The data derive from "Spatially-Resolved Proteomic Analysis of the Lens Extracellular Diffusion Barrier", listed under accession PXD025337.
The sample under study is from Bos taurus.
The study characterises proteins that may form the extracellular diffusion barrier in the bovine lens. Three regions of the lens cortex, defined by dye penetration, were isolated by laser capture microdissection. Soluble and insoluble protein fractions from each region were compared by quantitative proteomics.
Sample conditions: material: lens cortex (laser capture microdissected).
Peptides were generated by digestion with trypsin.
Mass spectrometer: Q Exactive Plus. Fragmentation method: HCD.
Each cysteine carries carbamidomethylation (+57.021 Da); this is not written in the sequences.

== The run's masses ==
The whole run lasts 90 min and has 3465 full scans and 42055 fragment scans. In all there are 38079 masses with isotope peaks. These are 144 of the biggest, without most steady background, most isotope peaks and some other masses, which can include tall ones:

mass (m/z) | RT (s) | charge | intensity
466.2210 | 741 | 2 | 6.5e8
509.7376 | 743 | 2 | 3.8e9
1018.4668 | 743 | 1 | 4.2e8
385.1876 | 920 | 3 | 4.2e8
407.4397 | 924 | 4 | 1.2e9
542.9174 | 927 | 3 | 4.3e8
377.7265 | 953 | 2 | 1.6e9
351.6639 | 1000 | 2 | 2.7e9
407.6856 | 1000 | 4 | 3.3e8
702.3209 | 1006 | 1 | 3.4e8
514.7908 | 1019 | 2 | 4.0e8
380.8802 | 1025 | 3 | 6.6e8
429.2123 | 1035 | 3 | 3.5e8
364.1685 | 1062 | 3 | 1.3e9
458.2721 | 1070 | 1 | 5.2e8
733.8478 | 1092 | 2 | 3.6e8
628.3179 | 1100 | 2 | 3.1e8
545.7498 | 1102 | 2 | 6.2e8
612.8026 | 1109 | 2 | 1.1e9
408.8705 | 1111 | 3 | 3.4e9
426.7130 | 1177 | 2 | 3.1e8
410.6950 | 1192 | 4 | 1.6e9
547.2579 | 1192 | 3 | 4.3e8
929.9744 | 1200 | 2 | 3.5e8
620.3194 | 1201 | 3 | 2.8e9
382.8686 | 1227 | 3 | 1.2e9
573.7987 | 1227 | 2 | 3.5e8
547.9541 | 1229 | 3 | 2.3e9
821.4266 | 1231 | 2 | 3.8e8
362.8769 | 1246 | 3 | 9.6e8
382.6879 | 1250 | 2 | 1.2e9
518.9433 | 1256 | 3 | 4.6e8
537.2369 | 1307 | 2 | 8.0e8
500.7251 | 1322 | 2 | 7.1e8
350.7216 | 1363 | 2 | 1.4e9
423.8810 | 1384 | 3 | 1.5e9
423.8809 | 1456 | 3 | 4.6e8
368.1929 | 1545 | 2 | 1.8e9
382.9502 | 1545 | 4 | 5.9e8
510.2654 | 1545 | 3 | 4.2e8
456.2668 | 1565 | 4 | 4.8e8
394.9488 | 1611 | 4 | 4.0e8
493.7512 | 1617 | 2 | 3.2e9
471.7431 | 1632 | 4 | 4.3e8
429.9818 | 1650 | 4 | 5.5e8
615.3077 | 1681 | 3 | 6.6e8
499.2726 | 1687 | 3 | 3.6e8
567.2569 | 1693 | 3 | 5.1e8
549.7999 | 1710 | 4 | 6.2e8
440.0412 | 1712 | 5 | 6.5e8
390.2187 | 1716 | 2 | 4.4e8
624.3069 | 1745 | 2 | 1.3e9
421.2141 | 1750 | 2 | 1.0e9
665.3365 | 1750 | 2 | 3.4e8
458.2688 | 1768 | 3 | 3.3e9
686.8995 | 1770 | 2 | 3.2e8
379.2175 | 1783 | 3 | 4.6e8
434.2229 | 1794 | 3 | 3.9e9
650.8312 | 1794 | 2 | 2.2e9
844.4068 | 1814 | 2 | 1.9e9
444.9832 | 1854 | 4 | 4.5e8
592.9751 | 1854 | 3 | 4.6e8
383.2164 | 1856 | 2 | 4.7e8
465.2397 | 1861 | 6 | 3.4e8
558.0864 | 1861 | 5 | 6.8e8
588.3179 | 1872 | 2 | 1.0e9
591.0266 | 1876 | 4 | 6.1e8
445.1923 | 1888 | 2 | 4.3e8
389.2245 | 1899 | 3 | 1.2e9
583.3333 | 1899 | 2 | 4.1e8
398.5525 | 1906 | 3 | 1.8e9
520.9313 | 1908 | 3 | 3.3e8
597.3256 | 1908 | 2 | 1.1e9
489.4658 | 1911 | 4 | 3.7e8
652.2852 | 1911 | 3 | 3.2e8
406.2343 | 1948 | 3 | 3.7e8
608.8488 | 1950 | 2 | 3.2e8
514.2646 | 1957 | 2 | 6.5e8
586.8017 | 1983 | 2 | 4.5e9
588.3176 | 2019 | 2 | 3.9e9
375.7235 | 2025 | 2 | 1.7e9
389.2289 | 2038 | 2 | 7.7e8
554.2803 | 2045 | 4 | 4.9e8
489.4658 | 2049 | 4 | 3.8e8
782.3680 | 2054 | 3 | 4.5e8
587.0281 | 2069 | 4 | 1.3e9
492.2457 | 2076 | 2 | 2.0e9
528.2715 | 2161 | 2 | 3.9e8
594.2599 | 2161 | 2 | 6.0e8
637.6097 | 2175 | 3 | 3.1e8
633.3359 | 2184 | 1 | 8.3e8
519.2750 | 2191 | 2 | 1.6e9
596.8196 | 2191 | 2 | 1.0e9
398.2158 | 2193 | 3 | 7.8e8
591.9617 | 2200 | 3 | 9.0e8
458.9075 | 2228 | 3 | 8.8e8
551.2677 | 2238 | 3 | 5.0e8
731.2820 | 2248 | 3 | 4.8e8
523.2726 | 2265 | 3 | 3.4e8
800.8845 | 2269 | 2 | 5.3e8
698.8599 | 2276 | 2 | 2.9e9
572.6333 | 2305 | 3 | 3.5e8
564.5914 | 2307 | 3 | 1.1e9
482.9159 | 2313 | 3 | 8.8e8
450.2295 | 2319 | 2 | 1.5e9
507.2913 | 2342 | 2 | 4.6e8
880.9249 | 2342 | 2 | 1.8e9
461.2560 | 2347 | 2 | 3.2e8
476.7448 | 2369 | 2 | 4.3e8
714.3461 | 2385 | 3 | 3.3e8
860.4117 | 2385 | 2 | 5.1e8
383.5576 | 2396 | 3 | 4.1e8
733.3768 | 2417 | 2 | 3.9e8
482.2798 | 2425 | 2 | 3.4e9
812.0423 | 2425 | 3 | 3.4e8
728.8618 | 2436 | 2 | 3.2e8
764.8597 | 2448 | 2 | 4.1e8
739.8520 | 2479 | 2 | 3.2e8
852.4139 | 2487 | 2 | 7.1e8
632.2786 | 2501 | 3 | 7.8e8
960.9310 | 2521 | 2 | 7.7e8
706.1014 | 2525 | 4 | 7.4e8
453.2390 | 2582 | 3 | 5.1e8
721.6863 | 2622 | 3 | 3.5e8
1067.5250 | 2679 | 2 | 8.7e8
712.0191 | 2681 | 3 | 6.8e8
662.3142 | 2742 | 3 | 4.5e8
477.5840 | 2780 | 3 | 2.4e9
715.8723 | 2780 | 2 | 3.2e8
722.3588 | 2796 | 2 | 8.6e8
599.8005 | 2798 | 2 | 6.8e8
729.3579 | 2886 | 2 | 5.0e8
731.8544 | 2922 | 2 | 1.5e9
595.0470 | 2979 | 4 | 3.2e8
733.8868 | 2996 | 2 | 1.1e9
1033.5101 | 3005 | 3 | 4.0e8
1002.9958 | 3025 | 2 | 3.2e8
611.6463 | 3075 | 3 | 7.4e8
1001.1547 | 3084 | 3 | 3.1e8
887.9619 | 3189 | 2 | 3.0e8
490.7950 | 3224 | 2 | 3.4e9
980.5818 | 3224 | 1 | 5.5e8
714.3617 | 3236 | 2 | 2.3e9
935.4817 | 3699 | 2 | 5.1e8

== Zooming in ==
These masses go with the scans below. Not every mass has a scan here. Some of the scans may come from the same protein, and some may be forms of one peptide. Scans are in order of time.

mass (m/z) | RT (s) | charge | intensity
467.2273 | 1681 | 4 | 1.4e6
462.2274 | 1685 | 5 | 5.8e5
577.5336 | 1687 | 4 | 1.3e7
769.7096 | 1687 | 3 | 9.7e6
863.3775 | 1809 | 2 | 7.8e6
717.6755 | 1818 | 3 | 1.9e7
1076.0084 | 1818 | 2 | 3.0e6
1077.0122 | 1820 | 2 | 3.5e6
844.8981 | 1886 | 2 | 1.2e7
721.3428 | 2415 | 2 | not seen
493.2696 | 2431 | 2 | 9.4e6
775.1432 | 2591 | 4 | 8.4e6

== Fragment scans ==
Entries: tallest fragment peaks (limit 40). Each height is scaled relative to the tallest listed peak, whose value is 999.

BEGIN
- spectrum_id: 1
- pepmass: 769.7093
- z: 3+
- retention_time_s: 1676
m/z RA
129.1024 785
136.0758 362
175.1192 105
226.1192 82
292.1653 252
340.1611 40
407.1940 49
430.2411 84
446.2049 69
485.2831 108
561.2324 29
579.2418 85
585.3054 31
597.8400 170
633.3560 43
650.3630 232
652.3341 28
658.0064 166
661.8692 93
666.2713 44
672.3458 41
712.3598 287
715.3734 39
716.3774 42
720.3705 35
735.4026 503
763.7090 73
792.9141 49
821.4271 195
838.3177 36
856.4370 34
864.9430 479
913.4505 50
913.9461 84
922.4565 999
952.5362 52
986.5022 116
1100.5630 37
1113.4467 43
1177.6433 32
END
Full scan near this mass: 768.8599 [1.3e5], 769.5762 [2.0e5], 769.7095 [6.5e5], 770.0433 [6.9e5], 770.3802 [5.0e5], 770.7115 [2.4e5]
Possible peptides:
* GDYKDSGDFGAPQPQVQSVRR (near certain)
Fragment annotation: immonium Y at 136.0758, y1 at 175.1192, internal PQ at 226.1192, internal YK at 292.1653, internal DYK at 407.1940, b4-H2O at 446.2049, y8(2+) at 485.2831, b5-H2O at 561.2324, b5 at 579.2418, y10(2+) at 597.8400, y11(2+) at 633.3560, y18(3+) at 658.0064, y12(2+) at 661.8692, b6 at 666.2713, y19(3+) at 712.3598, y13(2+) at 735.4026, precursor-H2O(3+) at 763.7090, y14(2+) at 792.9141, y15(2+) at 821.4271, b8 at 838.3177, y16-NH3(2+) at 856.4370, y16(2+) at 864.9430, y17-H2O(2+) at 913.4505, y17-NH3(2+) at 913.9461, y17(2+) at 922.4565, y8-NH3 at 952.5362, y18(2+) at 986.5022, b11 at 1113.4467, y10-NH3 at 1177.6433

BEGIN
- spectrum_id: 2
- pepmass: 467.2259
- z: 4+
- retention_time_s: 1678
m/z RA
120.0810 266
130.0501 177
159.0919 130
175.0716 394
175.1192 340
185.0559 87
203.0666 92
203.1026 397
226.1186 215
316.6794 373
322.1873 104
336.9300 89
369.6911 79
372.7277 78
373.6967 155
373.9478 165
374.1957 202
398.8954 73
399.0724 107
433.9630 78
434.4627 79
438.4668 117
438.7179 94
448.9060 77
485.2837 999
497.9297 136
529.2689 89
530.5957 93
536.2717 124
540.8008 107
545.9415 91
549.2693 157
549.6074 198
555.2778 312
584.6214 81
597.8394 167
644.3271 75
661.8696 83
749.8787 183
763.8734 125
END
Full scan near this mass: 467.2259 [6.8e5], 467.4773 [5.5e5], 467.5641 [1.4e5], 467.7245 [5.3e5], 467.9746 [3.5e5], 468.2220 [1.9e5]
Possible peptides:
* DSGDFGAPQPQVQSVRR plus a sodium ion in place of a proton (+21.982 Da), site not determined (toss-up)
Fragment annotation: immonium F at 120.0810, a2 at 175.0716, y1 at 175.1192, b2-H2O at 185.0559, b2 at 203.0666, internal PQ at 226.1186, y6(2+) at 372.7277, y10(3+) at 398.8954, y8(2+) at 485.2837, y14(3+) at 536.2717, y9-NH3(2+) at 540.8008, y15(3+) at 555.2778, y10(2+) at 597.8394, y12(2+) at 661.8696

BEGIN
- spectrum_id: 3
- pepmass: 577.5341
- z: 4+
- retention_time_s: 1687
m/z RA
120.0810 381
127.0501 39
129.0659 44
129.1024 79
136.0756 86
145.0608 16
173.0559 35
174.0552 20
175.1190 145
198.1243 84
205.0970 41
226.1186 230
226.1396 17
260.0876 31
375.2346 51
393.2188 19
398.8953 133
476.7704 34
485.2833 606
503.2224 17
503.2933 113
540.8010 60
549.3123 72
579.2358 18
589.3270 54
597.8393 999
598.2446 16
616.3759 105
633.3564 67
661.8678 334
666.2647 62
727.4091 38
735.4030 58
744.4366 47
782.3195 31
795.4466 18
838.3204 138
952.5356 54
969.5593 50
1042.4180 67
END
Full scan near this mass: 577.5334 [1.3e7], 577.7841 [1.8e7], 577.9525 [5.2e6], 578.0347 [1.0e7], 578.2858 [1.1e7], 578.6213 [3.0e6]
Same neutral mass as scan 1, in a different charge state and at about the same time. The peaks in common include that scan's b5, b8, y1, y8(2+), y10(2+), y11(2+), y12(2+) and y13(2+).
Possible peptides:
* GDYKDSGDFGAPQPQVQSVRR (near certain)
Fragment annotation: immonium F at 120.0810, internal GA at 129.0659, immonium Y at 136.0756, a2 at 145.0608, b2 at 173.0559, y1 at 175.1190, internal PQ-CO at 198.1243, internal FG at 205.0970, internal PQ at 226.1186, internal DSG at 260.0876, y10(3+) at 398.8953, y8-NH3(2+) at 476.7704, y8(2+) at 485.2833, y9-NH3(2+) at 540.8010, y9(2+) at 549.3123, b5 at 579.2358, y10-NH3(2+) at 589.3270, y10(2+) at 597.8393, y11(2+) at 633.3564, y12(2+) at 661.8678, y13(2+) at 735.4030, b8 at 838.3204, y8-NH3 at 952.5356, y8 at 969.5593, b10 at 1042.4180

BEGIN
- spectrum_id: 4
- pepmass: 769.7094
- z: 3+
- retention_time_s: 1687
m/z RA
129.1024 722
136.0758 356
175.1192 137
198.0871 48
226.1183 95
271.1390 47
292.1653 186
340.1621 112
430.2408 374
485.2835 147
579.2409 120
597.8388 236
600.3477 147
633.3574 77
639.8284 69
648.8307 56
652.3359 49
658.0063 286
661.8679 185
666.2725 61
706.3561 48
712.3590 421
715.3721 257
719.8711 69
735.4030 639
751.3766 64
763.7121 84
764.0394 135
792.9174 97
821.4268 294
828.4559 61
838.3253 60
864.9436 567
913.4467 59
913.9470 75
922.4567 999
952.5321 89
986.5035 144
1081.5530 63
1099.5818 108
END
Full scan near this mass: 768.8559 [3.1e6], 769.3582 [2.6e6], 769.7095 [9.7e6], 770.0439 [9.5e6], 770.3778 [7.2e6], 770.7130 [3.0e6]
The same precursor as scan 1 and at about the same time. The peaks in common include that scan's y13(2+), y14(2+), y15(2+), y16(2+), y17(2+), y18(2+), y18(3+) and y19(3+).
Possible peptides:
* GDYKDSGDFGAPQPQVQSVRR (near certain)
Fragment annotation: immonium Y at 136.0758, y1 at 175.1192, internal PQ at 226.1183, internal YK at 292.1653, y8(2+) at 485.2835, b5 at 579.2409, y10(2+) at 597.8388, y11(2+) at 633.3574, y18(3+) at 658.0063, y12(2+) at 661.8679, b6 at 666.2725, y19(3+) at 712.3590, y13(2+) at 735.4030, precursor-H2O(3+) at 763.7121, precursor-NH3(3+) at 764.0394, y14(2+) at 792.9174, y15(2+) at 821.4268, b8 at 838.3253, y16(2+) at 864.9436, y17-H2O(2+) at 913.4467, y17-NH3(2+) at 913.9470, y17(2+) at 922.4567, y8-NH3 at 952.5321, y18(2+) at 986.5035

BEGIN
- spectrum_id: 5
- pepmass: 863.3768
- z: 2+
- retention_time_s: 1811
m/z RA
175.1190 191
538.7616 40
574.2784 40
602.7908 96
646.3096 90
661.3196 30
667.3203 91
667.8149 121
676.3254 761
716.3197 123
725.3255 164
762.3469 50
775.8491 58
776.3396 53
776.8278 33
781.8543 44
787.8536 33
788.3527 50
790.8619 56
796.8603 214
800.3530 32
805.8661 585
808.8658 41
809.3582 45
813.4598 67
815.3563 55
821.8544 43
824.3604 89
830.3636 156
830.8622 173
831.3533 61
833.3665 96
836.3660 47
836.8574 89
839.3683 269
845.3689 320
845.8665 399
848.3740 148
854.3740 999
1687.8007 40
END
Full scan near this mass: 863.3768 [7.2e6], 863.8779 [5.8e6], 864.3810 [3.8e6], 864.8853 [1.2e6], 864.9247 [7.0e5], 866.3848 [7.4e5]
Possible peptides: no confident match

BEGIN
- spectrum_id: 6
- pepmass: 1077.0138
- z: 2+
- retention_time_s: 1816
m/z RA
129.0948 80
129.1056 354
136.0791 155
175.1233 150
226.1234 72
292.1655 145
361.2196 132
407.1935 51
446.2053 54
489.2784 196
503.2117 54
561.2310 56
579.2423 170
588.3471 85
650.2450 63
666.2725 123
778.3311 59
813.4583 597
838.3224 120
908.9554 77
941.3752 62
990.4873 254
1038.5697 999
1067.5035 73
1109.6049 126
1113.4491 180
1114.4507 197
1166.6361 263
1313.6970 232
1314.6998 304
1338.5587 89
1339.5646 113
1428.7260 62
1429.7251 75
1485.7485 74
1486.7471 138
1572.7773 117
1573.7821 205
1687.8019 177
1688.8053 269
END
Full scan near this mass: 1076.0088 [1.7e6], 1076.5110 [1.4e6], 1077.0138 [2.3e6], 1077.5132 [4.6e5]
Possible peptides:
* GDYKDSGDFGAPQPQVQSVR picked at isotope +2 (near certain)
Fragment annotation: internal YK at 292.1655, y3 at 361.2196, internal DYK at 407.1935, b4-H2O at 446.2053, y4 at 489.2784, b5-H2O at 561.2310, b5 at 579.2423, y5 at 588.3471, b6 at 666.2725, y7 at 813.4583, b8 at 838.3224, y9 at 1038.5697, precursor-NH3(2+) at 1067.5035, y10 at 1109.6049, b11 at 1113.4491, b11 M+1 at 1114.4507, y11 at 1166.6361, y12 at 1313.6970, y12 M+1 at 1314.6998, b13 at 1338.5587, b13 M+1 at 1339.5646, y13 at 1428.7260, y13 M+1 at 1429.7251, y14 at 1485.7485, y14 M+1 at 1486.7471, y15 at 1572.7773, y15 M+1 at 1573.7821, y16 at 1687.8019, y16 M+1 at 1688.8053

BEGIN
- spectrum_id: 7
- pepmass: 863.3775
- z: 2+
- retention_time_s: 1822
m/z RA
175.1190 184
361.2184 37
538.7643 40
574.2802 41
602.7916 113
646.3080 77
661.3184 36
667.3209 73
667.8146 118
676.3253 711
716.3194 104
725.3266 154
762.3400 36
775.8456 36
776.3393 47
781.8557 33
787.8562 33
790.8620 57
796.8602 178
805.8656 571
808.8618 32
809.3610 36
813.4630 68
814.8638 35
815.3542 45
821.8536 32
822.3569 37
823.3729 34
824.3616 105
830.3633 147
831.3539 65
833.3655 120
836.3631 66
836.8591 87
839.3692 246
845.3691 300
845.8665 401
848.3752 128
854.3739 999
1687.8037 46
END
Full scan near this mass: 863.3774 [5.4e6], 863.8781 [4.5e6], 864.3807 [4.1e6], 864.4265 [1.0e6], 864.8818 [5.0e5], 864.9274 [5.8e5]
Possible peptides: no peptide assigned

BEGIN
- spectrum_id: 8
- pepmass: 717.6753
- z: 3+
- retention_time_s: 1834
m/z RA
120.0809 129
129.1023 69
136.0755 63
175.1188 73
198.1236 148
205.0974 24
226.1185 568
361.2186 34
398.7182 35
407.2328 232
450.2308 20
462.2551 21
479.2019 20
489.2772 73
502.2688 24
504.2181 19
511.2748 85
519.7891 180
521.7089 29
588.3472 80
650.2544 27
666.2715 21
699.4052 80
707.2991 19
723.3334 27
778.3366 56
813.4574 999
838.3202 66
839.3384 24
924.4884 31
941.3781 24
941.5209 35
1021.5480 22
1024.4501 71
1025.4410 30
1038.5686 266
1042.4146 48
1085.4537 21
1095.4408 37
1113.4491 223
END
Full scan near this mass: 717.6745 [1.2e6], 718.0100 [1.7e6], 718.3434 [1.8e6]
Against scan 1, this peptide measures about 156.10 Da lighter. The peaks in common include that scan's b6, b8, b11 and y1. Shifted by that mass, divided by the ion's charge: that scan's y8(2+) to 407.2328 (y7(2+) here), y10(2+) to 519.7891 (y9(2+) here).
Possible peptides:
* GDYKDSGDFGAPQPQVQSVR (near certain)
Fragment annotation: immonium F at 120.0809, immonium Y at 136.0755, y1 at 175.1188, internal PQ-CO at 198.1236, internal FG at 205.0974, internal PQ at 226.1185, y3 at 361.2186, y7-NH3(2+) at 398.7182, y7(2+) at 407.2328, y8-H2O(2+) at 462.2551, y4 at 489.2772, y9-NH3(2+) at 511.2748, y9(2+) at 519.7891, b10(2+) at 521.7089, y5 at 588.3472, b6 at 666.2715, y7 at 813.4574, b8 at 838.3202, y8-NH3 at 924.4884, y8 at 941.5209, y9-NH3 at 1021.5480, y9 at 1038.5686, b10 at 1042.4146, a11 at 1085.4537, b11-H2O at 1095.4408, b11 at 1113.4491

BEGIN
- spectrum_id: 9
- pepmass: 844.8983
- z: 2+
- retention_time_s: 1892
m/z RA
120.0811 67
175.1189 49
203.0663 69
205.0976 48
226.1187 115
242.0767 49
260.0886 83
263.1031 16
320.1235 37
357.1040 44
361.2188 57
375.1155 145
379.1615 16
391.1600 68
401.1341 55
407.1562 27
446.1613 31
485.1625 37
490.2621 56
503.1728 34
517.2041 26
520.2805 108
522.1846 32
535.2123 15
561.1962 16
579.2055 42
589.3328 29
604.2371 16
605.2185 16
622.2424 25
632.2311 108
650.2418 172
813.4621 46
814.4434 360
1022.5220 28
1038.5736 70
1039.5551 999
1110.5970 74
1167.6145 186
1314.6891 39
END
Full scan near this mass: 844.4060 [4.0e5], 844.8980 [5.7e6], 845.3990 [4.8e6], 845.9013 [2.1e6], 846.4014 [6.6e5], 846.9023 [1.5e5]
Possible peptides:
* DSGDFGAPQPQVQ(+0.98)SVR (near certain)
Fragment annotation: immonium F at 120.0811, y1 at 175.1189, b2 at 203.0663, internal FG at 205.0976, internal PQ at 226.1187, b3-H2O at 242.0767, b3 at 260.0886, internal DF at 263.1031, internal GDF at 320.1235, b4-H2O at 357.1040, y3 at 361.2188, b4 at 375.1155, internal DFGA at 391.1600, internal SGDF at 407.1562, y4 at 490.2621, y9(2+) at 520.2805, b5 at 522.1846, b6-H2O at 561.1962, b6 at 579.2055, y5 at 589.3328, b7-H2O at 632.2311, b7 at 650.2418, y7 at 814.4434, y9-NH3 at 1022.5220, y9 at 1039.5551, y10 at 1110.5970, y11 at 1167.6145, y12 at 1314.6891

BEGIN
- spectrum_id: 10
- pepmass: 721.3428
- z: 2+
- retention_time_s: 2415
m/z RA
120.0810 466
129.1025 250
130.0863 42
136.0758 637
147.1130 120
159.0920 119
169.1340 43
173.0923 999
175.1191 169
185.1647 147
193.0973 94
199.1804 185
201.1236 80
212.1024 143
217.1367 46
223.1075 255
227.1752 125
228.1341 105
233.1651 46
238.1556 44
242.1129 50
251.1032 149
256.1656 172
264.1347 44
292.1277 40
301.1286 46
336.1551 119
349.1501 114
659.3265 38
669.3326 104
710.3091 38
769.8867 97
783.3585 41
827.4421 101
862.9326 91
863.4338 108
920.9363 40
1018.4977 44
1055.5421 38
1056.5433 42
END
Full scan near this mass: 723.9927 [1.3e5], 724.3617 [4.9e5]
Possible peptides:
* VQSGTWVGYQYPG (likely)
Fragment annotation: immonium Y at 136.0758, immonium W at 159.0920, y2 at 173.0923, b2 at 228.1341, y3 at 336.1551, internal GYQ at 349.1501, y7 at 783.3585

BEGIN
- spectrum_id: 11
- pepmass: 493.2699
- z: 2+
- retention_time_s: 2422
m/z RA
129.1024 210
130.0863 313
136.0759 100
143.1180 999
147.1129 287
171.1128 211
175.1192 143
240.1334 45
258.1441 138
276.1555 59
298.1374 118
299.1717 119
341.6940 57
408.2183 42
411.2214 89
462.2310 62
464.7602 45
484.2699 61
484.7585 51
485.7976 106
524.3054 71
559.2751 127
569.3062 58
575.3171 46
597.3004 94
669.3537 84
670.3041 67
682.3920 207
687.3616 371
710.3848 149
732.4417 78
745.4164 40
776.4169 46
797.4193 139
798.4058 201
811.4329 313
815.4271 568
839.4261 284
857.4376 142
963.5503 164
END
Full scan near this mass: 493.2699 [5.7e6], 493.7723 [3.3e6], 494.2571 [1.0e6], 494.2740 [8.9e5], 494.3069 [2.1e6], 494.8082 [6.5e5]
Possible peptides:
* GLQYLLEK, carrying a sodium ion in place of a proton (+21.982 Da) at an undetermined site (very likely)
Fragment annotation: y1-H2O at 129.1024, y1-NH3 at 130.0863, immonium Y at 136.0759, a2 at 143.1180, y1 at 147.1129, b2 at 171.1128, y2 at 298.1374, b3 at 299.1717, y6(2+) at 408.2183, y3 at 411.2214, b4 at 462.2310, y7(2+) at 464.7602, precursor-H2O(2+) at 484.2699, precursor-NH3(2+) at 484.7585, y4 at 524.3054, b5 at 575.3171, y5-H2O at 669.3537, y6-H2O at 797.4193, y6-NH3 at 798.4058, a7 at 811.4329, y6 at 815.4271, b7 at 839.4261

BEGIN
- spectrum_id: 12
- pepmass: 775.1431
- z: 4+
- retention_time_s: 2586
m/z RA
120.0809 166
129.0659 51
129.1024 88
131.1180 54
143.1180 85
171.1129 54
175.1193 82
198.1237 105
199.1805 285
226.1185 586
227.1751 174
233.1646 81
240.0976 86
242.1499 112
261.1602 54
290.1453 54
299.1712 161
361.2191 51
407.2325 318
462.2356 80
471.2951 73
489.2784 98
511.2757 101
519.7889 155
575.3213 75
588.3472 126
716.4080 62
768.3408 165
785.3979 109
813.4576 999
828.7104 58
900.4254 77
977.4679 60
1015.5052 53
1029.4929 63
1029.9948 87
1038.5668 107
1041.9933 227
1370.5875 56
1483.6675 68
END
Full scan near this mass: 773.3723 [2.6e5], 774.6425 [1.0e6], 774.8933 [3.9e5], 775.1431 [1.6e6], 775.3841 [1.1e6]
Possible peptides:
* GLQYLLEKGDYKDSGDFGAPQPQVQSVR picked at isotope +2 (very likely)
Fragment annotation: immonium F at 120.0809, internal GA at 129.0659, a2 at 143.1180, b2 at 171.1129, y1 at 175.1193, internal PQ-CO at 198.1237, internal LL-CO at 199.1805, internal PQ at 226.1185, internal LL at 227.1751, internal LQ at 242.1499, b3 at 299.1712, y3 at 361.2191, y7(2+) at 407.2325, b4 at 462.2356, y4 at 489.2784, y9-NH3(2+) at 511.2757, y9(2+) at 519.7889, b5 at 575.3213, y5 at 588.3472, y6 at 716.4080, y7 at 813.4576, b19(2+) at 1029.4929, b19(2+) M+1 at 1029.9948, y9 at 1038.5668

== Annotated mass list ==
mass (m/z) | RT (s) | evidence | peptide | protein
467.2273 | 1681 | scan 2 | DSGDFGAPQPQVQSVRR and a sodium ion in place of a proton (+21.982 Da), position not fixed by the fragments (only a guess) | CRYBB2, if the peptide is right
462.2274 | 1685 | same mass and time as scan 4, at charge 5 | GDYKDSGDFGAPQPQVQSVRR | CRYBB2
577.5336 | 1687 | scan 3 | GDYKDSGDFGAPQPQVQSVRR | CRYBB2
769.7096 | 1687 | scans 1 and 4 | GDYKDSGDFGAPQPQVQSVRR | CRYBB2
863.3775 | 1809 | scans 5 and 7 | no label | -
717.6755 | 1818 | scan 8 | GDYKDSGDFGAPQPQVQSVR | CRYBB2
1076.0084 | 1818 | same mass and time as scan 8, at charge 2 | GDYKDSGDFGAPQPQVQSVR | CRYBB2
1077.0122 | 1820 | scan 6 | GDYKDSGDFGAPQPQVQSVR picked at isotope +2 | CRYBB2
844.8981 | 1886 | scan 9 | DSGDFGAPQPQVQ(+0.98)SVR | CRYBB2
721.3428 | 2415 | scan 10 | VQSGTWVGYQYPG (uncertain) | CRYBB2, if the peptide is right
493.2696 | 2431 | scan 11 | GLQYLLEK and a sodium ion in place of a proton (+21.982 Da), position not fixed by the fragments | CRYBB2
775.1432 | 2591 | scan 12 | GLQYLLEKGDYKDSGDFGAPQPQVQSVR picked at isotope +2 | CRYBB2

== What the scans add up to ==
- Scans 1, 3, 4, 6, 8, 9, 11 and 12: 5 peptides of Beta-crystallin B2 (CRYBB2, P02522). These scans cover residues 161-189 of its 205 residues. Scans 2 and 10 may belong here too.